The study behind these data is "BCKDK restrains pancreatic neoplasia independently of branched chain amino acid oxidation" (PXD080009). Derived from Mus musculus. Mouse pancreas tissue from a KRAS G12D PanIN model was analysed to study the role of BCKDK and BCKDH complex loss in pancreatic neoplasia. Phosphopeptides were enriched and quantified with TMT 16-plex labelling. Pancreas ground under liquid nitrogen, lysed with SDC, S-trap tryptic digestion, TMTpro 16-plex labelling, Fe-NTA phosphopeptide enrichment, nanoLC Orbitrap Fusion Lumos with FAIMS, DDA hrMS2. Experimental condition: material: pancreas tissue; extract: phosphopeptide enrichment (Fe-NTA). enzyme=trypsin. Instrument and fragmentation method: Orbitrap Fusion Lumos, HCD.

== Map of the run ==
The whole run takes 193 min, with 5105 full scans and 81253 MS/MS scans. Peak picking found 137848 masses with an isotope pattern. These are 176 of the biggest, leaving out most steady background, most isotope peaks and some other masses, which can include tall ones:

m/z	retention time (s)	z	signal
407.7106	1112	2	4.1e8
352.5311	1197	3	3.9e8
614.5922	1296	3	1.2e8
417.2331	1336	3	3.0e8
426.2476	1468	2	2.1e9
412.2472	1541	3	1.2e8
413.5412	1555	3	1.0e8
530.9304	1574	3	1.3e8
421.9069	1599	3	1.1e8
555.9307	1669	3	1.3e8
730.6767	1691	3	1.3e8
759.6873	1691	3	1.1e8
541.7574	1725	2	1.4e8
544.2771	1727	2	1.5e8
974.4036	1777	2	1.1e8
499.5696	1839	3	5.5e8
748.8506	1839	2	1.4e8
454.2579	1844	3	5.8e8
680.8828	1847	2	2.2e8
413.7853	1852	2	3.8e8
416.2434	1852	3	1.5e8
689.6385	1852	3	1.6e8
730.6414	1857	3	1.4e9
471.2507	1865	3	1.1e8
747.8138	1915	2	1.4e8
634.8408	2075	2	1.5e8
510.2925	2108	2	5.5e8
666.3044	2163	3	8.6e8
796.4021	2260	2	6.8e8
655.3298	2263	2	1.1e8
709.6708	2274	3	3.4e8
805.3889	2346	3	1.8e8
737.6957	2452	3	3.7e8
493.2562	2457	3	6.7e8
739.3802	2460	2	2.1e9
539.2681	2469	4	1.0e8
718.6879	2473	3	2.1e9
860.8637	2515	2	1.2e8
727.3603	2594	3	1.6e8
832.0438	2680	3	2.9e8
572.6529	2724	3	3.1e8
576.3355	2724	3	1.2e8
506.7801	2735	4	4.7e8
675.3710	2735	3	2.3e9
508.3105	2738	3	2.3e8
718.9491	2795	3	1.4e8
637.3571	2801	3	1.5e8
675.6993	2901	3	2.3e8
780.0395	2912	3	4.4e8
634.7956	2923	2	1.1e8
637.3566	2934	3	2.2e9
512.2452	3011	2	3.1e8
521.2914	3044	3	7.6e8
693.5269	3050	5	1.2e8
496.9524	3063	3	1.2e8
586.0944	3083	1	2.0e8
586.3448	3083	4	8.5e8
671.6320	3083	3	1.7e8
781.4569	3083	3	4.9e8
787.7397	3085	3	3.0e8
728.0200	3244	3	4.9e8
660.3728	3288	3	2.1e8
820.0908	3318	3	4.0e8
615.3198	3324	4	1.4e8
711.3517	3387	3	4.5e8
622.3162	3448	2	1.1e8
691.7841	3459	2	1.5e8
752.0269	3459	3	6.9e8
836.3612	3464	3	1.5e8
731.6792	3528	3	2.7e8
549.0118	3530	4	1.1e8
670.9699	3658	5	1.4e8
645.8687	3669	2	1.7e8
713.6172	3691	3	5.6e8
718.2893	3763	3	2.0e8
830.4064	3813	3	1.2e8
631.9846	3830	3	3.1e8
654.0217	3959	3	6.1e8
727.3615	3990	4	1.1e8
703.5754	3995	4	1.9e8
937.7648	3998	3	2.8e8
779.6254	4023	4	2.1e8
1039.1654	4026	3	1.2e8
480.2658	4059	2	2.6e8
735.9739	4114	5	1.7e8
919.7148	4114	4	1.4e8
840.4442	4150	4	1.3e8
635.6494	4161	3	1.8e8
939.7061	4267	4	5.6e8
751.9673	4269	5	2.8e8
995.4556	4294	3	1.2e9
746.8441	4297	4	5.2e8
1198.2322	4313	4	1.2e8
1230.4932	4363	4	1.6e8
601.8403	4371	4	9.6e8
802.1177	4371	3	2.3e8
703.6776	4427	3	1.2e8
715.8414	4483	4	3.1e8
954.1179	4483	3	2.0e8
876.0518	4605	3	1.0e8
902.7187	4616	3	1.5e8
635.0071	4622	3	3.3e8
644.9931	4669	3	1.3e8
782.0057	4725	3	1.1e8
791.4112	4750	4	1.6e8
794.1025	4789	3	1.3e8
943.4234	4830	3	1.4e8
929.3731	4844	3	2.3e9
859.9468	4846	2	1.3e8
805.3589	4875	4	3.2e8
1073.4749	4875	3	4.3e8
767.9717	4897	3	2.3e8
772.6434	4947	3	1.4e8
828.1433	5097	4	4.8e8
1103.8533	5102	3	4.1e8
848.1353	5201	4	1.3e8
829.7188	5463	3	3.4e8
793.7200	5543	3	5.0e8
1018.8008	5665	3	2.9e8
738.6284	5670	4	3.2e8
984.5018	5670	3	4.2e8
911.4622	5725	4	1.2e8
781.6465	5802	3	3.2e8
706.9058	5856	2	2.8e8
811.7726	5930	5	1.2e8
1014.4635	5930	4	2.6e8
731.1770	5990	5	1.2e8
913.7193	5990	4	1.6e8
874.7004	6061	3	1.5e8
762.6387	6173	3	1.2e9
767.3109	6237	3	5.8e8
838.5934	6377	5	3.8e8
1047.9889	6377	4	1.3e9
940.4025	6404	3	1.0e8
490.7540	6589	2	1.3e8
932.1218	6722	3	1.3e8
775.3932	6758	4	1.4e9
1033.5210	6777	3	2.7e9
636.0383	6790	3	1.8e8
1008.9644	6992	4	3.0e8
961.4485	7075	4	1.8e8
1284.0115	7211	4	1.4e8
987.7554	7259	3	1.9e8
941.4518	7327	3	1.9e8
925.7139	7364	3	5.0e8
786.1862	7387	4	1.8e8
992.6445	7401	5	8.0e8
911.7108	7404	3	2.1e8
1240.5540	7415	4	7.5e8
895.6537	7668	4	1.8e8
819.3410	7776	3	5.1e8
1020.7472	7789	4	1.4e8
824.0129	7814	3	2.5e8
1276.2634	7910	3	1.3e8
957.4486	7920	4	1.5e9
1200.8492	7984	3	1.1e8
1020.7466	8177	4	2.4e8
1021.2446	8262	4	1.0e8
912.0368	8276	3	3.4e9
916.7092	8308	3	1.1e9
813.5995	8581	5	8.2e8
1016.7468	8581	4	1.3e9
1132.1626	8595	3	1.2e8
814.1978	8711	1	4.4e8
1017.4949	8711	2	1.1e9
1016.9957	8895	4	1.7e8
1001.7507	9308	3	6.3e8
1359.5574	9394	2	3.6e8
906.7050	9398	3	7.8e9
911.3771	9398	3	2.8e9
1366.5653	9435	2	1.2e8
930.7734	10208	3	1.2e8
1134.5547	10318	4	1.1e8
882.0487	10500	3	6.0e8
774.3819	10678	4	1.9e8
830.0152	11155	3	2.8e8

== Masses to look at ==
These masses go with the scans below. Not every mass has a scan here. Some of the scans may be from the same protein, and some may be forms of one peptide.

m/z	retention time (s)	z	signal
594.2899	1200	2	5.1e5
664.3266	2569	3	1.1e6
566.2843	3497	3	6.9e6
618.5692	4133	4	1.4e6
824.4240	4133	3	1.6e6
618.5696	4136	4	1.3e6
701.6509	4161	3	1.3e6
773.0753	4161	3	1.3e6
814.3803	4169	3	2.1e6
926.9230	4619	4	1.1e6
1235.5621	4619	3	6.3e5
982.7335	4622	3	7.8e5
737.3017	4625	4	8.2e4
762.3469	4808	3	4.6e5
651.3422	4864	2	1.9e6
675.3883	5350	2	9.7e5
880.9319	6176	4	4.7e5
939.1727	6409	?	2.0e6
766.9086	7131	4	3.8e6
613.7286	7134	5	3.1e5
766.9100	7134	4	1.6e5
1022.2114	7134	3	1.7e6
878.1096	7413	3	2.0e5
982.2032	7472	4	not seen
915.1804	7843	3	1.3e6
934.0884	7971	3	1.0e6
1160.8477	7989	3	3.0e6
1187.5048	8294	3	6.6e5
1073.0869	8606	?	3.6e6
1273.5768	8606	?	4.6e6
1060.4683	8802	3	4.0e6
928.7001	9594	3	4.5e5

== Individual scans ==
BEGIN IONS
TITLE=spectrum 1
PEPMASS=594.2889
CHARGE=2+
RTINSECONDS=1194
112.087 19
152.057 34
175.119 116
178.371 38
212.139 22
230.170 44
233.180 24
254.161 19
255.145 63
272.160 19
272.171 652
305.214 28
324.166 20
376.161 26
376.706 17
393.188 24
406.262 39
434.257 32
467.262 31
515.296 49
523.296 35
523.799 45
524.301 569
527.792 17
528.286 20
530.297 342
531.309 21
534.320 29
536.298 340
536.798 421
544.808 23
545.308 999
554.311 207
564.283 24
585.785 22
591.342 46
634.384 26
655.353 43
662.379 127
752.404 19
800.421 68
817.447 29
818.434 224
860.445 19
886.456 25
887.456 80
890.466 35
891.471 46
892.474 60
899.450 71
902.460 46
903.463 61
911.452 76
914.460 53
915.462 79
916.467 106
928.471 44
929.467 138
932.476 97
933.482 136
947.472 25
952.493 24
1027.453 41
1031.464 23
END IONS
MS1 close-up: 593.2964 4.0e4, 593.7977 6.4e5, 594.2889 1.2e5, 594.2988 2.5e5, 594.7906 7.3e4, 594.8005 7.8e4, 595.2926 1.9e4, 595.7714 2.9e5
Peak assignments: 175.12 -> y1 +R | 272.17 -> y2 +P | 406.26 -> b1 +(+304.21)-T | 534.32 -> b2 +Q | 591.34 -> b3 +G | 662.38 -> b4 +A | 254.16 -> y2-H2O | 255.15 -> y2-NH3 | 818.43 -> b6-H3PO4 | 634.38 -> a4 | 545.31 -> precursor-H3PO4^2 | 112.09 -> imm. R-NH3 | 305.21 -> whole tag
Likeliest peptide: (+304.21)-TQGASS(+79.97)PR, probability 0.98
From: Dystrobrevin alpha (Dtna, Q9D2N4)

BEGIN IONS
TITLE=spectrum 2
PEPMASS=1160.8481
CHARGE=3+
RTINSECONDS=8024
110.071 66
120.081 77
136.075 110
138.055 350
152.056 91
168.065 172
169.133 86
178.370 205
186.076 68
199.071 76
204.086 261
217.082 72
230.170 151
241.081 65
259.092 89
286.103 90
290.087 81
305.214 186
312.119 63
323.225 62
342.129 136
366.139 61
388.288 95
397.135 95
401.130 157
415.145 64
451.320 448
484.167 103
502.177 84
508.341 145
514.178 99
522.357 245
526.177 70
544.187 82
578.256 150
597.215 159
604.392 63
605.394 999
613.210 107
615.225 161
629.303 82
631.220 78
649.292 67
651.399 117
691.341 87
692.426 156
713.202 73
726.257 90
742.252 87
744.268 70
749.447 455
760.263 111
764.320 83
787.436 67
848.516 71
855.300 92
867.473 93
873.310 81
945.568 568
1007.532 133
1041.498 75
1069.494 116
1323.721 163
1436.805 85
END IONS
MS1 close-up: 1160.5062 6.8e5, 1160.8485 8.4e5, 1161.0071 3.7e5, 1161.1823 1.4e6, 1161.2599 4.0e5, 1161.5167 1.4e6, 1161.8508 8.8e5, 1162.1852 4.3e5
Peak assignments: 451.32 -> y1 +K(+304.21) | 508.34 -> y2 +G | 605.39 -> y3 +P | 692.43 -> y4 +S | 749.45 -> y5 +G | 848.52 -> y6 +V | 945.57 -> y7 +P | 1323.72 -> y11 | 1436.81 -> y12 +L | 787.44 -> y13^2 +H | 1007.53 -> y17^2 | 713.20 -> b6 | 312.12 -> b3-H2O | 514.18 -> b5-H3PO4 | 615.23 -> b6-H3PO4 | 744.27 -> b7-H3PO4 | 873.31 -> b8-H3PO4 | 199.07 -> internal SE-H2O | 217.08 -> internal SE | 241.08 -> internal EE-H2O | 259.09 -> internal EE | 342.13 -> internal PED | 578.26 -> internal PEDVH | 691.34 -> internal PEDVHL | 110.07 -> imm. H | 120.08 -> imm. F | 136.08 -> imm. Y | 305.21 -> whole tag
Likeliest peptide: (+42.01)-ASES(+79.97)DTEEFYDAPEDVHLGTGYPVGSPGK(+304.21), probability 0.45; else (+42.01)-AS(+79.97)ESDTEEFYDAPEDVHLGTGYPVGSPGK(+304.21), probability 0.40; else (+42.01)-ASESDT(+79.97)EEFYDAPEDVHLGTGYPVGSPGK(+304.21), probability 0.10
From: WD repeat-containing protein 44 (Wdr44, Q6NVE8)

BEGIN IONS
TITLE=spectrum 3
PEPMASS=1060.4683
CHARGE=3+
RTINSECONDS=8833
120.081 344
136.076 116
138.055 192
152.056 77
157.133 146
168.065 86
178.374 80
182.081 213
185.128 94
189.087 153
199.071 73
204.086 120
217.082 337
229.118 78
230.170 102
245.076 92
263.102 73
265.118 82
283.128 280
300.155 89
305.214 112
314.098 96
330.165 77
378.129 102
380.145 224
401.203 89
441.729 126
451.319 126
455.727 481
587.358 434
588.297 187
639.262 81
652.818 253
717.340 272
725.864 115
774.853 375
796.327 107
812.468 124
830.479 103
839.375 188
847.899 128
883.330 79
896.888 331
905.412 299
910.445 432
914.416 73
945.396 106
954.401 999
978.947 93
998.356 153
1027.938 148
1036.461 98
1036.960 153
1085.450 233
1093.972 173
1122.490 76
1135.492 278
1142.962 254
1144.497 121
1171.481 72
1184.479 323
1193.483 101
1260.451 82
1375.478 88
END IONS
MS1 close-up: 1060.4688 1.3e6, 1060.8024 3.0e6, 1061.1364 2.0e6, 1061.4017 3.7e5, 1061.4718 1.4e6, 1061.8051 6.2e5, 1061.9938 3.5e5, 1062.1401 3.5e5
Peak assignments: 182.08 -> y1 +Y | 283.13 -> y2 +T | 910.45 -> b5 | 455.73 -> b5^2 | 588.30 -> b8^2 +PPA | 652.82 -> b9^2 +E | 717.34 -> b10^2 +E | 774.85 -> b11^2 +D | 839.38 -> b12^2 +E | 896.89 -> b13^2 +D | 954.40 -> b14^2 +D | 1027.94 -> b15^2 +F | 1085.45 -> b16^2 +D | 1142.96 -> b17^2 +D | 1193.48 -> b18^2 +T | 265.12 -> y2-H2O | 380.15 -> y3-H2O | 587.36 -> b3-H3PO4 | 812.47 -> b5-H3PO4 | 725.86 -> b11-H3PO4^2 | 847.90 -> b13-H3PO4^2 | 905.41 -> b14-H3PO4^2 | 945.40 -> b14-H2O^2 | 978.95 -> b15-H3PO4^2 | 1036.46 -> b16-H3PO4^2 | 1093.97 -> b17-H3PO4^2 | 1144.50 -> b18-H3PO4^2 | 1184.48 -> b18-H2O^2 | 157.13 -> internal AI-CO | 185.13 -> internal AI | 189.09 -> internal DT-CO | 199.07 -> internal DT-H2O | 217.08 -> internal DT | 229.12 -> internal ID | 245.08 -> internal ED | 263.10 -> internal DF | 300.16 -> internal AID | 330.17 -> internal DTL | 378.13 -> internal DDF | 401.20 -> internal AIDT | 639.26 -> internal PPAEED | 120.08 -> imm. F | 136.08 -> imm. Y | 305.21 -> whole tag | 1036.96 -> b16-H3PO4^2+i
Likeliest peptide: (+304.21)-GRS(+79.97)PQPPAEEDEDDFDDTLVAIDTY, probability 0.99
From: Heterogeneous nuclear ribonucleoprotein U-like protein 1 (Hnrnpul1, Q8VDM6)

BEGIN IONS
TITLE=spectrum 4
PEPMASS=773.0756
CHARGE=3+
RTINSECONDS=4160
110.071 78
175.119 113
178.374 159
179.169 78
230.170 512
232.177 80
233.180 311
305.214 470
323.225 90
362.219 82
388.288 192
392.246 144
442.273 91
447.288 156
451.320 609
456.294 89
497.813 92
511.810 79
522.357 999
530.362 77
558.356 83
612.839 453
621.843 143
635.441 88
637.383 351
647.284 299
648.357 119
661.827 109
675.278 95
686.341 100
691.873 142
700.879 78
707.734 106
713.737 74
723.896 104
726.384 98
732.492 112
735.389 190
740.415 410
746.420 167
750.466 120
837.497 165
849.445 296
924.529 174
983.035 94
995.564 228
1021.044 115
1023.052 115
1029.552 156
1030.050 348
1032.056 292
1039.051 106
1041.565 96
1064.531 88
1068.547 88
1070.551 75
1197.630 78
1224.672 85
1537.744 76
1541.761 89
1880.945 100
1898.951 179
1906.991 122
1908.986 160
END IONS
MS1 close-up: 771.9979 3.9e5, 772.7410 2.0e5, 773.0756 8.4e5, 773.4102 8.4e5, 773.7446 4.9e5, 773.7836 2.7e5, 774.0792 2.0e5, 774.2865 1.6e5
Peak assignments: 451.32 -> y1 +K(+304.21) | 522.36 -> y2 +A | 637.38 -> y3 +D | 750.47 -> y4 +L | 837.50 -> y5 +S | 924.53 -> y6 +S | 995.56 -> y7 +A | 1197.63 -> y9 +SD | 392.25 -> b1 +(+304.21)-S | 661.83 -> b6^2 | 447.29 -> b3-H3PO4^2 | 511.81 -> b4-H3PO4^2 | 1224.67 -> b6-H3PO4 | 612.84 -> b6-H3PO4^2 | 648.36 -> b7-H3PO4^2 | 691.87 -> b8-H3PO4^2 | 735.39 -> b9-H3PO4^2 | 849.45 -> b11-H3PO4^2 | 740.42 -> precursor-H3PO4^3 | 305.21 -> whole tag
Likeliest peptide: (+304.21)-SK(+304.21)S(+79.97)ESDASSLDAK(+304.21), probability 0.95
From: Ankyrin-2 (Ank2, Q8C8R3)

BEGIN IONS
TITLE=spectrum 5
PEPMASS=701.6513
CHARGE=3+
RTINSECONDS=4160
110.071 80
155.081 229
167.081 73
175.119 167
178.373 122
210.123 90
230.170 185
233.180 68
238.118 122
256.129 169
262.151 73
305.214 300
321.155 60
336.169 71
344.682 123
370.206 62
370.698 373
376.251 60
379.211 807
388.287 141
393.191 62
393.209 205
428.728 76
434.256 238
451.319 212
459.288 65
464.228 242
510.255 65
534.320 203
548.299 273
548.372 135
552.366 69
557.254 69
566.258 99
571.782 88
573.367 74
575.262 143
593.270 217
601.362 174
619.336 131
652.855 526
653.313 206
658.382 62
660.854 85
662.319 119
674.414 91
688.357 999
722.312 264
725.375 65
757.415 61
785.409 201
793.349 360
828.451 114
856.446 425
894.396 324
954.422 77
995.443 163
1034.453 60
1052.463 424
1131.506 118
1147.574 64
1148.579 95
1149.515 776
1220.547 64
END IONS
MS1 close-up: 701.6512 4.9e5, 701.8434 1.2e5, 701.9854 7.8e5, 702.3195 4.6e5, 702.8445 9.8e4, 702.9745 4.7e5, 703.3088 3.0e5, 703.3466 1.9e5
Peak assignments: 175.12 -> y1 +R | 262.15 -> y2 +S | 393.19 -> y3 +M | 464.23 -> y4 +A | 593.27 -> y5 +E | 722.31 -> y6 +E | 793.35 -> y7 +A | 894.40 -> y8 +T | 995.44 -> y9 +T | 1052.46 -> y10 +G | 1149.52 -> y11 +P | 575.26 -> y11^2 | 1220.55 -> y12 +A | 434.26 -> b1 +(+304.21)-E | 548.30 -> b2 +N | 619.34 -> b3 +A | 954.42 -> b6 +S(+79.97)PA | 1131.51 -> y11-H2O | 566.26 -> y11-H2O^2 | 688.36 -> b4-H3PO4 | 785.41 -> b5-H3PO4 | 856.45 -> b6-H3PO4 | 1034.45 -> b7-NH3 | 155.08 -> internal PG | 238.12 -> internal PGT-H2O | 256.13 -> internal PGT | 557.25 -> internal PGTTAE | 305.21 -> whole tag
Likeliest peptide: (+304.21)-ENAS(+79.97)PAPGTTAEEAMSR, probability 0.99
From: Large proline-rich protein BAG6 (Bag6, Q9Z1R2)

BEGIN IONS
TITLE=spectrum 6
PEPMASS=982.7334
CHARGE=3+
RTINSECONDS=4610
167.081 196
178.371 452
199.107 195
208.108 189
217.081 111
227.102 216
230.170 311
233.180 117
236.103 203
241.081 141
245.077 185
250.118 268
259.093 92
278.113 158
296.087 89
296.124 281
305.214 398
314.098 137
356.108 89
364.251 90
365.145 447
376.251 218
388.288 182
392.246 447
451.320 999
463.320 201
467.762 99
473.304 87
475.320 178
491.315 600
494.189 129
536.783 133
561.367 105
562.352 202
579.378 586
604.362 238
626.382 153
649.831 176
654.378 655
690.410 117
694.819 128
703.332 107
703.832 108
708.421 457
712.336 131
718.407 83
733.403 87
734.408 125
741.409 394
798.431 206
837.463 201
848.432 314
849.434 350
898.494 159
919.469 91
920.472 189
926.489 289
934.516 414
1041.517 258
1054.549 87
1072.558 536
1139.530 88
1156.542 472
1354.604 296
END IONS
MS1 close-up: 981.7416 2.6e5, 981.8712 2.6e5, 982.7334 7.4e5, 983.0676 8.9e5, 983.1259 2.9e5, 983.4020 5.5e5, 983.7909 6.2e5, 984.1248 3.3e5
Peak assignments: 451.32 -> y1 +K(+304.21) | 579.38 -> y2 +Q | 708.42 -> y3 +E | 837.46 -> y4 +E | 934.52 -> y5 +P | 467.76 -> y5^2 | 392.25 -> b1 +(+304.21)-S | 491.32 -> b2 +V | 654.38 -> b3 +Y | 741.41 -> b4 +S | 798.43 -> b5 +G | 926.49 -> b6 +Q | 1041.52 -> b7 +D | 1156.54 -> b8 +D | 561.37 -> y2-H2O | 562.35 -> y2-NH3 | 690.41 -> y3-H2O | 473.30 -> b2-H2O | 1354.60 -> b10-H3PO4 | 364.25 -> a1 | 463.32 -> a2 | 626.38 -> a3 | 898.49 -> a6 | 199.11 -> internal PE-CO | 217.08 -> internal DE-CO | 227.10 -> internal PE | 241.08 -> internal EE-H2O | 245.08 -> internal DE | 259.09 -> internal EE | 305.21 -> whole tag
Likeliest peptide: (+304.21)-SVYSGQDDES(+79.97)PES(+79.97)S(+79.97)PEEQK(+304.21), probability 0.95
From: Ankyrin-2 (Ank2, Q8C8R3)

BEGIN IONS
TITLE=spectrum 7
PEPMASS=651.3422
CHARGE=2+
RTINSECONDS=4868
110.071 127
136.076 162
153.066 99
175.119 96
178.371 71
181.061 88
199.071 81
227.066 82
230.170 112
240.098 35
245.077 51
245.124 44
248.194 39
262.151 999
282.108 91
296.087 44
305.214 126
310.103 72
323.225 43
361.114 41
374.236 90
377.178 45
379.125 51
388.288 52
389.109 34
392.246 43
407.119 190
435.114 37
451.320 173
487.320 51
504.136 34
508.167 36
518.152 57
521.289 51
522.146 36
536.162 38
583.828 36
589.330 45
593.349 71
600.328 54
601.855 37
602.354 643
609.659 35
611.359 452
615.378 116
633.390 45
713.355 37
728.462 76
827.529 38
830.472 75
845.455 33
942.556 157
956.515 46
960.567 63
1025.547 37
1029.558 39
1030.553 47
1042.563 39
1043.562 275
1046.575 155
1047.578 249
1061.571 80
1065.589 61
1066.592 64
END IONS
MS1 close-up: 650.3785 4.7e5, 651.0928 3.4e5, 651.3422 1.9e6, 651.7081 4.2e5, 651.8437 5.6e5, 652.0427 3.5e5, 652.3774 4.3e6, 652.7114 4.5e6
Peak assignments: 175.12 -> y1 +R | 262.15 -> y2 +S | 377.18 -> y3 +D | 589.33 -> y5 +LV | 830.47 -> y7 +LQ | 713.36 -> b3 +(+304.21)-S(+79.97)LQ | 245.12 -> y2-NH3 | 487.32 -> b2-H3PO4 | 615.38 -> b3-H3PO4 | 728.46 -> b4-H3PO4 | 827.53 -> b5-H3PO4 | 942.56 -> b6-H3PO4 | 602.35 -> precursor-H3PO4^2 | 305.21 -> whole tag
Likeliest peptide: (+304.21)-S(+79.97)LQLVDSR, probability 0.99
From: Dedicator of cytokinesis protein 5 (Dock5, B2RY04)

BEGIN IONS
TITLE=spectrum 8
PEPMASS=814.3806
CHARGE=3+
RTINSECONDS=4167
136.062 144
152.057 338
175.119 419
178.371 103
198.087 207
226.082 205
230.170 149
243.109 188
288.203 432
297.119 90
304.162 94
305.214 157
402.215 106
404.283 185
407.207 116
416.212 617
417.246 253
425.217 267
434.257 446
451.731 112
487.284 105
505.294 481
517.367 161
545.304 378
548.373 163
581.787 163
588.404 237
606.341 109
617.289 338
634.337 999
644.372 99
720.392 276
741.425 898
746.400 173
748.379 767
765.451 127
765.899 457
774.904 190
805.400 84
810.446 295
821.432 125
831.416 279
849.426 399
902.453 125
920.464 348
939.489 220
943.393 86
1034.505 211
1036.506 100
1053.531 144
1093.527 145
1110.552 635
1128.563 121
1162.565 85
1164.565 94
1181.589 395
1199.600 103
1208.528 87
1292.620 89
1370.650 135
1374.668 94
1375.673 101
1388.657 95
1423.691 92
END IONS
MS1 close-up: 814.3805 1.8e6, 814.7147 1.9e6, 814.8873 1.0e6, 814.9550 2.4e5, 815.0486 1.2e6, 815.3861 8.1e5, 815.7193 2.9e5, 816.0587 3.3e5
Peak assignments: 175.12 -> y1 +R | 288.20 -> y2 +L | 417.25 -> y3 +E | 545.30 -> y4 +Q | 644.37 -> y5 +V | 741.43 -> y6 +P | 1208.53 -> y10 | 434.26 -> b1 +(+304.21)-E | 505.29 -> b2 +A | 634.34 -> b3 +E | 748.38 -> b4 +N | 849.43 -> b5 +T | 920.46 -> b6 +A | 1034.51 -> b7 +N | 1162.57 -> b8 +Q | 810.45 -> y7-H3PO4 | 939.49 -> y8-H3PO4 | 1053.53 -> y9-H3PO4 | 1110.55 -> y10-H3PO4 | 1181.59 -> y11-H3PO4 | 1423.69 -> y13-H3PO4 | 487.28 -> b2-H2O | 831.42 -> b5-H2O | 902.45 -> b6-H2O | 606.34 -> a3 | 821.43 -> a5 | 243.11 -> internal NQ | 305.21 -> whole tag
Likeliest peptide: (+304.21)-EAENTANQAGNES(+79.97)PVQELR, probability 0.99
From: WD repeat-containing protein 44 (Wdr44, Q6NVE8)

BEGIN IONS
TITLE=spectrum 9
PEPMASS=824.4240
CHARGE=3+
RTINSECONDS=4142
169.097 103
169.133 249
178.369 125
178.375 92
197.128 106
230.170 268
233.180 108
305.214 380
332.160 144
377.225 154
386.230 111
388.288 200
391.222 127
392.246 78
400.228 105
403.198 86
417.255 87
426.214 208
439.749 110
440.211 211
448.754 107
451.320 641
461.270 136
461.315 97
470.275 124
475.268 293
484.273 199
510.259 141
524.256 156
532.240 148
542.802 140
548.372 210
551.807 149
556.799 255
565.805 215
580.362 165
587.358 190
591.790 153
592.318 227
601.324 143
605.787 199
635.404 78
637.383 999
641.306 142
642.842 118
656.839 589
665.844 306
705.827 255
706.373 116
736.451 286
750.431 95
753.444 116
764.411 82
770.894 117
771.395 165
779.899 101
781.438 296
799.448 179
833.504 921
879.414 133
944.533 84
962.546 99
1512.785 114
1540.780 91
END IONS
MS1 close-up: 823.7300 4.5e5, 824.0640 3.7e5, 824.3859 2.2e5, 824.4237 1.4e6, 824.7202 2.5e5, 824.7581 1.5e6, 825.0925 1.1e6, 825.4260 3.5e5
Peak assignments: 451.32 -> y1 +K(+304.21) | 580.36 -> y2 +E | 637.38 -> y3 +G | 736.45 -> y4 +V | 833.50 -> y5 +P | 417.26 -> y5^2 | 962.55 -> y6 +E | 461.32 -> b1 +(+304.21)-R | 879.41 -> b5 | 440.21 -> b5^2 | 524.26 -> b7^2 +PA | 605.79 -> b8^2 +Y | 641.31 -> b9^2 +A | 705.83 -> b10^2 +E | 944.53 -> y6-H2O | 587.36 -> b3-H3PO4 | 781.44 -> b5-H3PO4 | 391.22 -> b5-H3PO4^2 | 439.75 -> b6-H3PO4^2 | 475.27 -> b7-H3PO4^2 | 556.80 -> b8-H3PO4^2 | 592.32 -> b9-H3PO4^2 | 656.84 -> b10-H3PO4^2 | 706.37 -> b11-H3PO4^2 | 1540.78 -> b12-H3PO4 | 770.89 -> b12-H3PO4^2 | 169.10 -> internal PA | 169.13 -> internal PV-CO | 197.13 -> internal PV | 332.16 -> internal PAY | 403.20 -> internal PAYA | 532.24 -> internal PAYAE | 305.21 -> whole tag | 771.40 -> b12-H3PO4^2+i
Likeliest peptide: (+304.21)-RGS(+79.97)GHPAYAEVEPVGEK(+304.21), probability 0.99
From: Plexin domain-containing protein 2 (Plxdc2, Q9DC11)

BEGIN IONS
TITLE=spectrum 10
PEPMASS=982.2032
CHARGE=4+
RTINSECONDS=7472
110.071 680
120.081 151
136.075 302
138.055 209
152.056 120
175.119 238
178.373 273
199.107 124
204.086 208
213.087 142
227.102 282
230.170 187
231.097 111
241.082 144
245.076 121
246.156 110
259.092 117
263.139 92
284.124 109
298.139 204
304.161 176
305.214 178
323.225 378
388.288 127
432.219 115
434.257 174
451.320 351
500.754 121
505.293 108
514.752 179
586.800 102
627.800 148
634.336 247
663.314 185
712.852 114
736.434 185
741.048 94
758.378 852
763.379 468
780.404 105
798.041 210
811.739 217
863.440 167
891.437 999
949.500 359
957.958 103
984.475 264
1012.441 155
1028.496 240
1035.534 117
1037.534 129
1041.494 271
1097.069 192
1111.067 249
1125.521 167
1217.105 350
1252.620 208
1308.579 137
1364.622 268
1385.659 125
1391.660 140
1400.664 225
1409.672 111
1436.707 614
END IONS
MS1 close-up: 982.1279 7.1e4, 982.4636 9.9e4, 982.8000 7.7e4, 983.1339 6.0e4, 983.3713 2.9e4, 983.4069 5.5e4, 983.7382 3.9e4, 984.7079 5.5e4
Peak assignments: 175.12 -> y1 +R | 304.16 -> y2 +E | 663.31 -> y5 +VME | 1012.44 -> y8 +GYE | 1125.52 -> y9 +L | 1436.71 -> y12 +PTI | 434.26 -> b1 +(+304.21)-E | 505.29 -> b2 +A | 634.34 -> b3 +E | 763.38 -> b4 +E | 891.44 -> b5 +Q | 1028.50 -> b6 +H | 514.75 -> b6^2 | 627.80 -> b8^2 +PE | 712.85 -> b10^2 +AV | 1400.66 -> y24-H3PO4^2 | 863.44 -> a5 | 298.14 -> internal PEA | 110.07 -> imm. H | 136.08 -> imm. Y | 305.21 -> whole tag
Likeliest peptide: (+304.21)-EAEEQHPEAVNWEDRPST(+79.97)PTILGYEVMEER, probability 0.60; else (+304.21)-EAEEQHPEAVNWEDRPS(+79.97)TPTILGYEVMEER, probability 0.25
From: Sorting nexin-16 (Snx16, Q8C080)

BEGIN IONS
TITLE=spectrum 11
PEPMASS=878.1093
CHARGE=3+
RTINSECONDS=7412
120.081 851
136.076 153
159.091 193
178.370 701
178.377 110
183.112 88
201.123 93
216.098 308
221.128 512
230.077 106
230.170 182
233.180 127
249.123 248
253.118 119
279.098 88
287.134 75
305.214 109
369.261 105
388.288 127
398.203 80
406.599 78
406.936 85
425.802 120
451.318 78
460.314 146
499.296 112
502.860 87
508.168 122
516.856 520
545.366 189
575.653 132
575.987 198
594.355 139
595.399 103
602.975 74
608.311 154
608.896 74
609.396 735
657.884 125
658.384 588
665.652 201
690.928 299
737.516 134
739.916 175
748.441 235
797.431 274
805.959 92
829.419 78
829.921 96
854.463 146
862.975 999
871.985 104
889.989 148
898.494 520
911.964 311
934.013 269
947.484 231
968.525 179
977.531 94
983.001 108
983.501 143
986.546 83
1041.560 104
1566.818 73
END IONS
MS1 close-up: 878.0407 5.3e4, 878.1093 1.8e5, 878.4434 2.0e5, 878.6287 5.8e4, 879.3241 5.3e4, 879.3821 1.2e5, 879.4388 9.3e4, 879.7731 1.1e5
Peak assignments: 253.12 -> y2 +FS | 737.52 -> b1 +(+304.21)-K(+304.21) | 369.26 -> b1^2 | 425.80 -> b2^2 +L | 594.36 -> b5^2 +S(+79.97)IG | 658.38 -> b6^2 +Q | 739.92 -> b7^2 +Y | 797.43 -> b8^2 +D | 911.96 -> b10^2 +ND | 947.48 -> b11^2 +A | 983.00 -> b12^2 +A | 460.31 -> b3-H3PO4^2 | 516.86 -> b4-H3PO4^2 | 545.37 -> b5-H3PO4^2 | 609.40 -> b6-H3PO4^2 | 690.93 -> b7-H3PO4^2 | 748.44 -> b8-H3PO4^2 | 862.98 -> b10-H3PO4^2 | 898.49 -> b11-H3PO4^2 | 934.01 -> b12-H3PO4^2 | 977.53 -> b13-H3PO4^2 | 1041.56 -> b14-H3PO4^2 | 183.11 -> internal VT-H2O | 201.12 -> internal VT | 216.10 -> internal SQ | 221.13 -> internal TF-CO | 230.08 -> internal DN | 249.12 -> internal TF | 279.10 -> internal YD | 287.13 -> internal ASQ | 508.17 -> internal YDND | 120.08 -> imm. F | 136.08 -> imm. Y | 305.21 -> whole tag | 983.50 -> b12^2+i
Likeliest peptide: (+304.21)-K(+304.21)LS(+79.97)IGQYDNDAASQVTFS, probability 0.99
From: Tensin-3 (Tns3, Q5SSZ5)

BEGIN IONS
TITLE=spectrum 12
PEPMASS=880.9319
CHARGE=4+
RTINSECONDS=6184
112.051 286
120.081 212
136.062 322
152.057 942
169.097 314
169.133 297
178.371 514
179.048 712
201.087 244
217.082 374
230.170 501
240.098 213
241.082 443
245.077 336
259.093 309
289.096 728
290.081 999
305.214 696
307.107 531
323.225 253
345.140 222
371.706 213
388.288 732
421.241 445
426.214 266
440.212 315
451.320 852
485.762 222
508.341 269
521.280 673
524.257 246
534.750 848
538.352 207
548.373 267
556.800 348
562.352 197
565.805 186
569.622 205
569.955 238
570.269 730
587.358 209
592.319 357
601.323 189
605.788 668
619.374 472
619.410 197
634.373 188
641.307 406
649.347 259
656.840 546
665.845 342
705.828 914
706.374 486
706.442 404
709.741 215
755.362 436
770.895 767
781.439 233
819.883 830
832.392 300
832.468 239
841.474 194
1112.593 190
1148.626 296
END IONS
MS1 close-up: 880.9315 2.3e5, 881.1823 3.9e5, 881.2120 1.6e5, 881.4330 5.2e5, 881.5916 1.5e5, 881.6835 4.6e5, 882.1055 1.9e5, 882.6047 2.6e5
Relative to scan 9, this peptide measures about 1049.45 Da heavier. The peaks in common include scan 9's b5^2, b7^2, b8^2, b9^2 and b10^2.
Peak assignments: 179.05 -> y1 +C(+57.02) | 307.11 -> y2 +Q | 440.21 -> b5^2 | 524.26 -> b7^2 +PA | 605.79 -> b8^2 +Y | 641.31 -> b9^2 +A | 705.83 -> b10^2 +E | 755.36 -> b11^2 +V | 819.88 -> b12^2 +E | 289.10 -> y2-H2O | 290.08 -> y2-NH3 | 587.36 -> b3-H3PO4 | 781.44 -> b5-H3PO4 | 1112.59 -> b8-H3PO4 | 556.80 -> b8-H3PO4^2 | 592.32 -> b9-H3PO4^2 | 656.84 -> b10-H3PO4^2 | 706.37 -> b11-H3PO4^2 | 770.90 -> b12-H3PO4^2 | 345.14 -> internal SEQ | 619.37 -> internal GEK(+304.21) | 120.08 -> imm. F | 305.21 -> whole tag
Likeliest peptide: (+304.21)-RGS(+79.97)GHPAYAEVEPVGEK(+304.21)EGFIVSEQC(+57.02), probability 0.90
From: Plexin domain-containing protein 2 (Plxdc2, Q9DC11)

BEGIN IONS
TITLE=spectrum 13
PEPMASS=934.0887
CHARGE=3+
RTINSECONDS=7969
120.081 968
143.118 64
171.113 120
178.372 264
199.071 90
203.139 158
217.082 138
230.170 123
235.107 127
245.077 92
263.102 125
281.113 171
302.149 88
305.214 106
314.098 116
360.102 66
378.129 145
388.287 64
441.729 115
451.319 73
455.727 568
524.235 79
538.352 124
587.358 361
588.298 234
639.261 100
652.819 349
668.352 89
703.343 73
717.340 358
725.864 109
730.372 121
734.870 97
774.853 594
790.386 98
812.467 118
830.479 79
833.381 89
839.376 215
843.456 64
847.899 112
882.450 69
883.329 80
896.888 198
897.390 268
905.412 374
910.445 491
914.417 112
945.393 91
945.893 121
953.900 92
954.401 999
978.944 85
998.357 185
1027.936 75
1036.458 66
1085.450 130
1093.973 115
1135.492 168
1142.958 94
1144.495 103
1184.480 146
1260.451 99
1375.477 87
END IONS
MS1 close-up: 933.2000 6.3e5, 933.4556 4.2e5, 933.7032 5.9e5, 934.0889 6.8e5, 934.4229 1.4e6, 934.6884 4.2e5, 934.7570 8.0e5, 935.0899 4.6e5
Relative to scan 3, this peptide measures about 379.14 Da lighter. Recurring here: scan 3's b10^2, b11^2, b12^2, b13^2, b14^2, b15^2, b16^2 and b17^2.
Peak assignments: 203.14 -> y2 +AI | 910.45 -> b5 | 455.73 -> b5^2 | 588.30 -> b8^2 +PPA | 652.82 -> b9^2 +E | 717.34 -> b10^2 +E | 774.85 -> b11^2 +D | 839.38 -> b12^2 +E | 896.89 -> b13^2 +D | 954.40 -> b14^2 +D | 1027.94 -> b15^2 +F | 1085.45 -> b16^2 +D | 1142.96 -> b17^2 +D | 587.36 -> b3-H3PO4 | 812.47 -> b5-H3PO4 | 668.35 -> b10-H3PO4^2 | 725.86 -> b11-H3PO4^2 | 790.39 -> b12-H3PO4^2 | 847.90 -> b13-H3PO4^2 | 905.41 -> b14-H3PO4^2 | 945.39 -> b14-H2O^2 | 945.89 -> b14-NH3^2 | 978.94 -> b15-H3PO4^2 | 1036.46 -> b16-H3PO4^2 | 1093.97 -> b17-H3PO4^2 | 1144.50 -> b18-H3PO4^2 | 1184.48 -> b18-H2O^2 | 882.45 -> a5 | 143.12 -> internal VA-CO | 171.11 -> internal VA | 199.07 -> internal DT-H2O | 217.08 -> internal DT | 235.11 -> internal DF-CO | 245.08 -> internal ED | 263.10 -> internal DF | 360.10 -> internal DED | 378.13 -> internal DDF | 524.24 -> internal PPAEE | 639.26 -> internal PPAEED | 120.08 -> imm. F | 305.21 -> whole tag | 897.39 -> b13^2+i
Likeliest peptide: (+304.21)-GRS(+79.97)PQPPAEEDEDDFDDTLVAI, probability 0.99
From: Heterogeneous nuclear ribonucleoprotein U-like protein 1 (Hnrnpul1, Q8VDM6)

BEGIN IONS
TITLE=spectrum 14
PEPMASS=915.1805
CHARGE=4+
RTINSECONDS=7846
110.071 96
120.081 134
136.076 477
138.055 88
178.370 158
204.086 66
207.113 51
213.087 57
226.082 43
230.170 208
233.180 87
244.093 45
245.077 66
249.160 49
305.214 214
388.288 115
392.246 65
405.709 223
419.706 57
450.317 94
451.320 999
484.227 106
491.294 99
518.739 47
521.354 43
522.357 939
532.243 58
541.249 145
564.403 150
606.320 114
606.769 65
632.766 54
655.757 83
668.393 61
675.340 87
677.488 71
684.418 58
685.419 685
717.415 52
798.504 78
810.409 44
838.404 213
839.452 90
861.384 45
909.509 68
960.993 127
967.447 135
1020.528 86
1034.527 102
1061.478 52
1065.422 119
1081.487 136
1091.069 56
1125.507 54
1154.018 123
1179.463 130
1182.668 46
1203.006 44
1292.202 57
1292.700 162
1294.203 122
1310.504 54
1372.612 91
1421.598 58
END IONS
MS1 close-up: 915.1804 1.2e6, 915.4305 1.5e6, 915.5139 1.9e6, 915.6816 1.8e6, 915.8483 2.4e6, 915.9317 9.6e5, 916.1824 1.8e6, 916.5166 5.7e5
Peak assignments: 451.32 -> y1 +K(+304.21) | 522.36 -> y2 +A | 685.42 -> y3 +Y | 798.50 -> y4 +L | 491.29 -> b1 +(+304.21)-W | 606.32 -> b2 +D | 1065.42 -> b5 +S(+79.97)YE | 1179.46 -> b6 +N | 1310.50 -> b7 +M | 1203.01 -> b18^2 | 668.39 -> y3-NH3 | 675.34 -> b3-H3PO4 | 838.40 -> b4-H3PO4 | 967.45 -> b5-H3PO4 | 1081.49 -> b6-H3PO4 | 1061.48 -> b16-H3PO4^2 | 1125.51 -> b17-H3PO4^2 | 1154.02 -> b18-H3PO4^2 | 1421.60 -> b23-H2O^2 | 226.08 -> internal EN-H2O | 244.09 -> internal EN | 110.07 -> imm. H | 136.08 -> imm. Y | 305.21 -> whole tag
Likeliest peptide: (+304.21)-WDS(+79.97)YENMSADGEVLHTQGPVDGSLYAK(+304.21), probability 0.99
From: Tensin-3 (Tns3, Q5SSZ5)

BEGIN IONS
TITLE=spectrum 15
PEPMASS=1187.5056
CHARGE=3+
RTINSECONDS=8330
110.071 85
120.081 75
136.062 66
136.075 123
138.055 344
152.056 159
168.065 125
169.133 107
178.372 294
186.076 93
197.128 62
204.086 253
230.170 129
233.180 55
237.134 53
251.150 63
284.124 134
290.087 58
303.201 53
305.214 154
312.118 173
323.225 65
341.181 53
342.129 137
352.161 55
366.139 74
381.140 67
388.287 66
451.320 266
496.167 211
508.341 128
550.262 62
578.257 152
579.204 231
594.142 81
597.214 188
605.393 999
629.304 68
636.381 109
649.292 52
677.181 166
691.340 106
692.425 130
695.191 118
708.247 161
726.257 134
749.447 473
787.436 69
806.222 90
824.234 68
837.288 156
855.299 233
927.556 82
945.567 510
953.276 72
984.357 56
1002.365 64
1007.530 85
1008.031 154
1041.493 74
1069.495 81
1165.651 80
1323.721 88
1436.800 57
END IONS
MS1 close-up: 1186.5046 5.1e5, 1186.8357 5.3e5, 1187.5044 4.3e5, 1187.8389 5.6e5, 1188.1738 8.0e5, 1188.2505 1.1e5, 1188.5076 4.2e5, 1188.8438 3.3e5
Peak assignments: 451.32 -> y1 +K(+304.21) | 508.34 -> y2 +G | 605.39 -> y3 +P | 303.20 -> y3^2 | 692.43 -> y4 +S | 749.45 -> y5 +G | 945.57 -> y7 +PV | 1165.65 -> y9 +GY | 1323.72 -> y11 +GT | 1436.80 -> y12 +L | 787.44 -> y13^2 +H | 1007.53 -> y17^2 | 927.56 -> y7-H2O | 312.12 -> b3-H3PO4 | 594.14 -> b5-H3PO4 | 695.19 -> b6-H3PO4 | 824.23 -> b7-H3PO4 | 953.28 -> b8-H3PO4 | 169.13 -> internal PV-CO | 197.13 -> internal PV | 237.13 -> internal VH | 251.15 -> internal HL | 284.12 -> internal DAP | 341.18 -> internal PVGS | 342.13 -> internal PED | 352.16 -> internal DVH | 578.26 -> internal PEDVH | 691.34 -> internal PEDVHL | 110.07 -> imm. H | 120.08 -> imm. F | 136.08 -> imm. Y | 305.21 -> whole tag | 1008.03 -> y17^2+i
Likeliest peptide: (+42.01)-AS(+79.97)ES(+79.97)DTEEFYDAPEDVHLGTGYPVGSPGK(+304.21), probability 0.70; else (+42.01)-AS(+79.97)ESDT(+79.97)EEFYDAPEDVHLGTGYPVGSPGK(+304.21), probability 0.20; else (+42.01)-ASES(+79.97)DT(+79.97)EEFYDAPEDVHLGTGYPVGSPGK(+304.21), probability 0.05
From: WD repeat-containing protein 44 (Wdr44, Q6NVE8)

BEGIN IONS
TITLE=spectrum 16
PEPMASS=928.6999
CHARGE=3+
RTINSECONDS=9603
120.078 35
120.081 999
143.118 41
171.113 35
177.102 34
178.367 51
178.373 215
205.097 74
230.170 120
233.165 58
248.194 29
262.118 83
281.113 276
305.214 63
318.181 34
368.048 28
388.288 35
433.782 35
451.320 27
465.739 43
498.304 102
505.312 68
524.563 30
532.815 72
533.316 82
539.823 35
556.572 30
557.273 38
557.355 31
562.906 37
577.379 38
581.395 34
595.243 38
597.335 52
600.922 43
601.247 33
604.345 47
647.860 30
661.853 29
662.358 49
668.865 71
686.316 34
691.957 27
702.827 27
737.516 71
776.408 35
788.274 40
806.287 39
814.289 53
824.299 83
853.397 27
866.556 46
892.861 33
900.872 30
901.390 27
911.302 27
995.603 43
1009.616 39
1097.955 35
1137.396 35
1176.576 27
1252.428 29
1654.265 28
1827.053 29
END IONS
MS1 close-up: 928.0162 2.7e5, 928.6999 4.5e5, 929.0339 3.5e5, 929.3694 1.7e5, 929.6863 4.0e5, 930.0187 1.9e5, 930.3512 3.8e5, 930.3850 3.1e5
Peak assignments: none made
Likeliest peptide: unidentified

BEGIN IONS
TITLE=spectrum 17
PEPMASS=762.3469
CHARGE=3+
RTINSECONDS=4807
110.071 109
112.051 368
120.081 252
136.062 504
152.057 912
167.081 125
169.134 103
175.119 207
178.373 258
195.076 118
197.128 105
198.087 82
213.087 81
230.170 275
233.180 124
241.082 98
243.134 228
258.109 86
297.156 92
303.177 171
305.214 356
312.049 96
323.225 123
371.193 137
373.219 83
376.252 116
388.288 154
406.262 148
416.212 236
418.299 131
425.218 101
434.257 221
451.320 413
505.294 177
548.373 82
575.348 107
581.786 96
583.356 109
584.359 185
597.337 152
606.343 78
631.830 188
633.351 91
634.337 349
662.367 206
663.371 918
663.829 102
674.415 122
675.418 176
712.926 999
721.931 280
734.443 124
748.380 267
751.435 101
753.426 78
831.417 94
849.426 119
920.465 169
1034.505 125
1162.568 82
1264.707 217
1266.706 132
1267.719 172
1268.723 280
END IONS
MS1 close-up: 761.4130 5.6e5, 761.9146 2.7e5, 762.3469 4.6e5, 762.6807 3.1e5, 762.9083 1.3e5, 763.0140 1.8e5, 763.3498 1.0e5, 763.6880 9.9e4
Relative to scan 8, this peptide measures about 156.10 Da lighter. The peaks in common include scan 8's b1, b2, b3, b4, b5, b6, b7 and b8.
Peak assignments: 434.26 -> b1 +(+304.21)-E | 505.29 -> b2 +A | 634.34 -> b3 +E | 748.38 -> b4 +N | 849.43 -> b5 +T | 920.47 -> b6 +A | 1034.51 -> b7 +N | 1162.57 -> b8 +Q | 243.13 -> y2-H2O | 371.19 -> y3-H2O | 831.42 -> b5-H2O | 406.26 -> a1 | 606.34 -> a3 | 305.21 -> whole tag
Likeliest peptide: (+304.21)-EAENTANQAGNES(+79.97)PVQEL, probability 0.90
From: WD repeat-containing protein 44 (Wdr44, Q6NVE8)

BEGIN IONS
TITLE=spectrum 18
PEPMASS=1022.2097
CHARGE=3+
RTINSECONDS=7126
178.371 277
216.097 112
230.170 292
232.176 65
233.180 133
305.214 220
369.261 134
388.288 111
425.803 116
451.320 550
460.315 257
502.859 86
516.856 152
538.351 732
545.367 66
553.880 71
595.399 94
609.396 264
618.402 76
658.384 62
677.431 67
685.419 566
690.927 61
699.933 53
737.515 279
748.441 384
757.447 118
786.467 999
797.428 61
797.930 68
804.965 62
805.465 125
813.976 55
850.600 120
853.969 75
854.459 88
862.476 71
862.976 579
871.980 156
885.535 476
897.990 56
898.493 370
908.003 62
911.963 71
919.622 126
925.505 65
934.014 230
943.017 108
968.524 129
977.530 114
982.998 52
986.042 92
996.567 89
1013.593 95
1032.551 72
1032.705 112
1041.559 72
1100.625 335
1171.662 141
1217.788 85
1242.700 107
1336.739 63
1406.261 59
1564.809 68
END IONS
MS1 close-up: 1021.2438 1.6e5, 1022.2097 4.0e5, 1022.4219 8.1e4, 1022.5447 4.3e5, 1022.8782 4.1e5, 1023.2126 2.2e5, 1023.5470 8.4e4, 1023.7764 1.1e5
Relative to scan 11, the neutral mass is about 432.30 Da heavier. Recurring here: scan 11's b1, b1^2, b2^2, b6^2, b8^2, b10^2 and b12^2. Shifted by that mass: scan 11's y2 to 685.42 (y3 here).
Peak assignments: 451.32 -> y1 +K(+304.21) | 538.35 -> y2 +S | 685.42 -> y3 +F | 786.47 -> y4 +T | 885.54 -> y5 +V | 1013.59 -> y6 +Q | 1100.63 -> y7 +S | 1171.66 -> y8 +A | 1242.70 -> y9 +A | 737.52 -> b1 +(+304.21)-K(+304.21) | 369.26 -> b1^2 | 850.60 -> b2 +L | 425.80 -> b2^2 | 658.38 -> b6^2 | 797.43 -> b8^2 +YD | 911.96 -> b10^2 +ND | 983.00 -> b12^2 +AA | 996.57 -> y6-NH3 | 919.62 -> b3-H3PO4 | 460.32 -> b3-H3PO4^2 | 1032.71 -> b4-H3PO4 | 516.86 -> b4-H3PO4^2 | 545.37 -> b5-H3PO4^2 | 1217.79 -> b6-H3PO4 | 609.40 -> b6-H3PO4^2 | 690.93 -> b7-H3PO4^2 | 748.44 -> b8-H3PO4^2 | 805.47 -> b9-H3PO4^2 | 862.98 -> b10-H3PO4^2 | 898.49 -> b11-H3PO4^2 | 934.01 -> b12-H3PO4^2 | 977.53 -> b13-H3PO4^2 | 1041.56 -> b14-H3PO4^2 | 216.10 -> internal SQ | 305.21 -> whole tag | 797.93 -> b8^2+i
Likeliest peptide: (+304.21)-K(+304.21)LS(+79.97)IGQYDNDAASQVTFSK(+304.21), probability 0.99
From: Tensin-3 (Tns3, Q5SSZ5)

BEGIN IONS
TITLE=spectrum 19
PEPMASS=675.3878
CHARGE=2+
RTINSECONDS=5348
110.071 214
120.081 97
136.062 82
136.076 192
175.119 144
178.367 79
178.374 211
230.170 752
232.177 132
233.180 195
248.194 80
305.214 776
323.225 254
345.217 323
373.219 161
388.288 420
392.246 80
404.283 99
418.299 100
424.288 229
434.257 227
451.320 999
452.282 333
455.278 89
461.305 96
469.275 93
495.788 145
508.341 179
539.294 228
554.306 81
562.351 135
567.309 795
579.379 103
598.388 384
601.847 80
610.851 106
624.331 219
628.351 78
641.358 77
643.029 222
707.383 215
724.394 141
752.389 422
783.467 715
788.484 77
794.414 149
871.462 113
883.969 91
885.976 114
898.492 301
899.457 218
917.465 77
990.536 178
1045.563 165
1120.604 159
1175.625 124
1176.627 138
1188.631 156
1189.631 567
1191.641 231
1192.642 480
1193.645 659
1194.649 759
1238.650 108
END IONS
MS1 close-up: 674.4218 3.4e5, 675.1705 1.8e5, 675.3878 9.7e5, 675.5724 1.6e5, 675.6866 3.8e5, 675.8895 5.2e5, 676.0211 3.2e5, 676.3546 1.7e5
Peak assignments: 451.32 -> y1 +K(+304.21) | 508.34 -> y2 +G | 392.25 -> b1 +(+304.21)-S | 562.35 -> b3 +LG | 899.46 -> b6 +S(+79.97)LG | 871.46 -> a6 | 305.21 -> whole tag
Likeliest peptide: (+304.21)-SLGS(+79.97)LGK(+304.21), probability 0.20; else (+304.21)-SVAS(+79.97)LGK(+304.21), probability 0.15

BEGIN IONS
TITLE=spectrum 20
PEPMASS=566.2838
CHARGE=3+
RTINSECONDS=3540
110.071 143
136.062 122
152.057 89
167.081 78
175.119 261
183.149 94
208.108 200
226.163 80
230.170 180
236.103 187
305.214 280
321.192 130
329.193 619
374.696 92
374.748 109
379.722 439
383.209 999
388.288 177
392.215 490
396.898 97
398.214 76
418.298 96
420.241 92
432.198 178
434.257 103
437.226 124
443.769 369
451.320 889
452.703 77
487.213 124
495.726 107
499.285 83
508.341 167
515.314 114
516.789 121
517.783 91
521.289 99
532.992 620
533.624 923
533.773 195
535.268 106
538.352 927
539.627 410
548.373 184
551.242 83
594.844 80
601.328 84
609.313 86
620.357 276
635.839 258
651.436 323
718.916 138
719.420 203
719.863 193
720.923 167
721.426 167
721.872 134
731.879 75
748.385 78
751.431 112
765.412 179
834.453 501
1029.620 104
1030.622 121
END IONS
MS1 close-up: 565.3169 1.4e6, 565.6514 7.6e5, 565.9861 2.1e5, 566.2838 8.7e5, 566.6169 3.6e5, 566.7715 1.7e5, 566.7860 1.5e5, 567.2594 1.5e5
Peak assignments: 175.12 -> y1 +R | 329.19 -> y3 +PG | 432.20 -> y8^2 | 418.30 -> b1 +(+304.21)-L | 620.36 -> b3 +DS | 719.42 -> b4 +V | 834.45 -> b5 +D | 601.33 -> b9^2 | 398.21 -> y4-H3PO4 | 765.41 -> y8-H3PO4 | 383.21 -> y8-H3PO4^2 | 533.77 -> y11-H3PO4^2 | 515.31 -> b2-H2O | 635.84 -> b10-H3PO4^2 | 533.62 -> precursor-H3PO4^3 | 305.21 -> whole tag
Likeliest peptide: (+304.21)-LDSVDGPGRS(+79.97)PGR, probability 0.99
From: Tensin-3 (Tns3, Q5SSZ5)

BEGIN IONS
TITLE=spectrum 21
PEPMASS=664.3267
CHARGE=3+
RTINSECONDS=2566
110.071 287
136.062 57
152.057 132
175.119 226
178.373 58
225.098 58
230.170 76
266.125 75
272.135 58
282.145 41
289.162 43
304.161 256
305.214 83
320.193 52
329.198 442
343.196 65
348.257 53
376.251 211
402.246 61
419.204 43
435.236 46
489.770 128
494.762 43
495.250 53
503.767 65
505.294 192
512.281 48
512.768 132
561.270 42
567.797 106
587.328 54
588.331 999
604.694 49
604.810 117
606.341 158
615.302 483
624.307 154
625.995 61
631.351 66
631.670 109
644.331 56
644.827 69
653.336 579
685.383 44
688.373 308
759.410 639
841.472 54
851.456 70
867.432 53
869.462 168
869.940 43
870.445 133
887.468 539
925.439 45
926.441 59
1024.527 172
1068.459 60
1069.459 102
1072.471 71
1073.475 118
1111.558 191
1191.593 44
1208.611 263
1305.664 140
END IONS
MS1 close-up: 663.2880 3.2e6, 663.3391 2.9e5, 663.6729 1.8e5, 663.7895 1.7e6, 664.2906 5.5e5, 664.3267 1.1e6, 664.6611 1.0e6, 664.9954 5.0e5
Peak assignments: 175.12 -> y1 +R | 289.16 -> y2 +N | 402.25 -> y3 +L | 631.35 -> y5 +TQ | 688.37 -> y6 +G | 759.41 -> y7 +A | 887.47 -> y8 +Q | 1024.53 -> y9 +H | 512.77 -> y9^2 | 1111.56 -> y10 +S | 1208.61 -> y11 +P | 604.81 -> y11^2 | 1305.66 -> y12 +P | 653.34 -> y12^2 | 376.25 -> b1 +(+304.21)-A | 505.29 -> b2 +E | 272.14 -> y2-NH3 | 870.45 -> y8-NH3 | 435.24 -> y8-H2O^2 | 1191.59 -> y11-NH3 | 644.33 -> y12-H2O^2 | 644.83 -> y12-NH3^2 | 588.33 -> b3-H3PO4 | 685.38 -> b4-H3PO4 | 869.46 -> b6-H3PO4 | 503.77 -> b7-H3PO4^2 | 567.80 -> b8-H3PO4^2 | 348.26 -> a1 | 631.67 -> precursor-H3PO4^3 | 225.10 -> internal SH | 266.13 -> internal HQ | 282.15 -> internal PPS | 343.20 -> internal TQL | 419.20 -> internal PPSH | 110.07 -> imm. H | 305.21 -> whole tag
Likeliest peptide: (+304.21)-AET(+79.97)PPSHQAGTQLNR, probability 0.99
From: Trinucleotide repeat-containing gene 6C protein (Tnrc6c, Q3UHC0)

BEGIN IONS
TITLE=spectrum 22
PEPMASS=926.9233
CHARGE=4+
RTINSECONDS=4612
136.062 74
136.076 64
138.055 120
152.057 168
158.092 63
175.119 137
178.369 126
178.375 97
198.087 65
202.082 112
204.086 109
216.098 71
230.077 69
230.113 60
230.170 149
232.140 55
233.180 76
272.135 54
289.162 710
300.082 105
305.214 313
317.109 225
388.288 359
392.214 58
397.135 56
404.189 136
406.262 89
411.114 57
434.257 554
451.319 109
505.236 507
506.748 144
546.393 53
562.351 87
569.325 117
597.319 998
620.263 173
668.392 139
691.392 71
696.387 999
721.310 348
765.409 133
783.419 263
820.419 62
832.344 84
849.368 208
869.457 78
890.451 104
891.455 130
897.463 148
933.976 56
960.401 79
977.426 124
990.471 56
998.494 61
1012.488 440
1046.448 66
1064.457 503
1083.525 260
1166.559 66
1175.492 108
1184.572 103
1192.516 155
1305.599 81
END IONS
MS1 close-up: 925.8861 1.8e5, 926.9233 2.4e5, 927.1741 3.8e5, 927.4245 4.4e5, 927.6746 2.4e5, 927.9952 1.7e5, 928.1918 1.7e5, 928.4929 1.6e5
Peak assignments: 175.12 -> y1 +R | 232.14 -> y2 +G | 289.16 -> y3 +G | 404.19 -> y4 +D | 505.24 -> y5 +T | 620.26 -> y6 +D | 721.31 -> y7 +T | 849.37 -> y8 +Q | 977.43 -> y9 +Q | 1064.46 -> y10 +S | 1192.52 -> y11 +Q | 1305.60 -> y12 +L | 869.46 -> y13^2 +K(+304.21) | 933.98 -> y14^2 +E | 998.49 -> y15^2 +E | 434.26 -> b1 +(+304.21)-E | 597.32 -> b2 +Y | 696.39 -> b3 +V | 783.42 -> b4 +S | 897.46 -> b5 +N | 1012.49 -> b6 +D | 1083.53 -> b7 +A | 1184.57 -> b8 +T | 158.09 -> y1-NH3 | 272.14 -> y3-NH3 | 832.34 -> y8-NH3 | 960.40 -> y9-NH3 | 1046.45 -> y10-H2O | 1175.49 -> y11-NH3 | 765.41 -> b4-H2O | 1166.56 -> b8-H2O | 406.26 -> a1 | 569.33 -> a2 | 668.39 -> a3 | 198.09 -> internal QS-H2O | 202.08 -> internal SN | 216.10 -> internal QS | 230.08 -> internal ND | 230.11 -> internal TQ | 317.11 -> internal SND | 546.39 -> internal K(+304.21)L | 562.35 -> internal EK(+304.21) | 691.39 -> internal EEK(+304.21) | 136.08 -> imm. Y | 305.21 -> whole tag
Likeliest peptide: (+304.21)-EYVSNDATQS(+79.97)DDEEK(+304.21)LQSQQTDTDGGR, probability 0.95
From: WD repeat-containing protein 44 (Wdr44, Q6NVE8)

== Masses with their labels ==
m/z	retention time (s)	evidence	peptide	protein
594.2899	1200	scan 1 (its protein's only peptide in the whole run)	(+304.21)-TQGASS(+79.97)PR	Dtna (rests on one peptide)
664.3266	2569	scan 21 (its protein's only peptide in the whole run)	(+304.21)-AET(+79.97)PPSHQAGTQLNR	Tnrc6c (rests on one peptide)
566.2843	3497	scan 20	(+304.21)-LDSVDGPGRS(+79.97)PGR	Tns3
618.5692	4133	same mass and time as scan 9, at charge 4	(+304.21)-RGS(+79.97)GHPAYAEVEPVGEK(+304.21)	Plxdc2
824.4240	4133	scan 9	(+304.21)-RGS(+79.97)GHPAYAEVEPVGEK(+304.21)	Plxdc2
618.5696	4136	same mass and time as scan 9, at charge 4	(+304.21)-RGS(+79.97)GHPAYAEVEPVGEK(+304.21)	Plxdc2
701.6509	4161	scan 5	(+304.21)-ENAS(+79.97)PAPGTTAEEAMSR	Bag6
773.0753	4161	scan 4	(+304.21)-SK(+304.21)S(+79.97)ESDASSLDAK(+304.21)	Ank2
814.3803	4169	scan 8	(+304.21)-EAENTANQAGNES(+79.97)PVQELR	Wdr44
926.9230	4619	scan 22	(+304.21)-EYVSNDATQS(+79.97)DDEEK(+304.21)LQSQQTDTDGGR	Wdr44
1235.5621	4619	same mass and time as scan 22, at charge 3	(+304.21)-EYVSNDATQS(+79.97)DDEEK(+304.21)LQSQQTDTDGGR	Wdr44
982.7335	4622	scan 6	(+304.21)-SVYSGQDDES(+79.97)PES(+79.97)S(+79.97)PEEQK(+304.21)	Ank2
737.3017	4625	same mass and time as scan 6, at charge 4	(+304.21)-SVYSGQDDES(+79.97)PES(+79.97)S(+79.97)PEEQK(+304.21)	Ank2
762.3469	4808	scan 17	(+304.21)-EAENTANQAGNES(+79.97)PVQEL	Wdr44
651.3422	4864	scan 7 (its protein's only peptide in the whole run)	(+304.21)-S(+79.97)LQLVDSR	Dock5 (rests on one peptide)
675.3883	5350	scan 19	(+304.21)-SLGS(+79.97)LGK(+304.21) (only a guess)	-
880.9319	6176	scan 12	(+304.21)-RGS(+79.97)GHPAYAEVEPVGEK(+304.21)EGFIVSEQC(+57.02)	Plxdc2
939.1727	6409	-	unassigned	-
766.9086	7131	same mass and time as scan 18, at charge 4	(+304.21)-K(+304.21)LS(+79.97)IGQYDNDAASQVTFSK(+304.21)	Tns3
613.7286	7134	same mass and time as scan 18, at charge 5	(+304.21)-K(+304.21)LS(+79.97)IGQYDNDAASQVTFSK(+304.21)	Tns3
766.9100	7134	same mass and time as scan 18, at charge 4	(+304.21)-K(+304.21)LS(+79.97)IGQYDNDAASQVTFSK(+304.21)	Tns3
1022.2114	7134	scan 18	(+304.21)-K(+304.21)LS(+79.97)IGQYDNDAASQVTFSK(+304.21)	Tns3
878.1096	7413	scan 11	(+304.21)-K(+304.21)LS(+79.97)IGQYDNDAASQVTFS	Tns3
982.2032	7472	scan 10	(+304.21)-EAEEQHPEAVNWEDRPST(+79.97)PTILGYEVMEER (site uncertain)	Snx16
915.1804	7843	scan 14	(+304.21)-WDS(+79.97)YENMSADGEVLHTQGPVDGSLYAK(+304.21)	Tns3
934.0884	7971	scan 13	(+304.21)-GRS(+79.97)PQPPAEEDEDDFDDTLVAI	Hnrnpul1
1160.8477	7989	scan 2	(+42.01)-ASES(+79.97)DTEEFYDAPEDVHLGTGYPVGSPGK(+304.21) (site uncertain)	Wdr44
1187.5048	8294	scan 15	(+42.01)-AS(+79.97)ES(+79.97)DTEEFYDAPEDVHLGTGYPVGSPGK(+304.21) (site uncertain)	Wdr44
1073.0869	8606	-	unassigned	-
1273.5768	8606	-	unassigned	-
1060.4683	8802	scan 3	(+304.21)-GRS(+79.97)PQPPAEEDEDDFDDTLVAIDTY	Hnrnpul1
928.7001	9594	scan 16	unassigned	-

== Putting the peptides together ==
- Scans 2, 8, 15, 17 and 22: 4 peptides of WD repeat-containing protein 44 (Wdr44, Q6NVE8). These scans cover residues 2-30, 38-56 and 396-422 of its 915 residues.
- Scans 3 and 13: 2 peptides of Heterogeneous nuclear ribonucleoprotein U-like protein 1 (Hnrnpul1, Q8VDM6). These scans cover residues 193-217 of its 859 residues.
- Scans 4 and 6: 2 peptides of Ankyrin-2 (Ank2, Q8C8R3). These scans cover residues 3217-3235 and 3341-3353 of its 3898 residues.
- Scans 9 and 12: 2 peptides of Plexin domain-containing protein 2 (Plxdc2, Q9DC11). These scans cover residues 505-530 of its 530 residues.
- Scans 11, 14, 18 and 20: 4 peptides of Tensin-3 (Tns3, Q5SSZ5). These scans cover residues 330-356, 743-755 and 767-785 of its 1440 residues.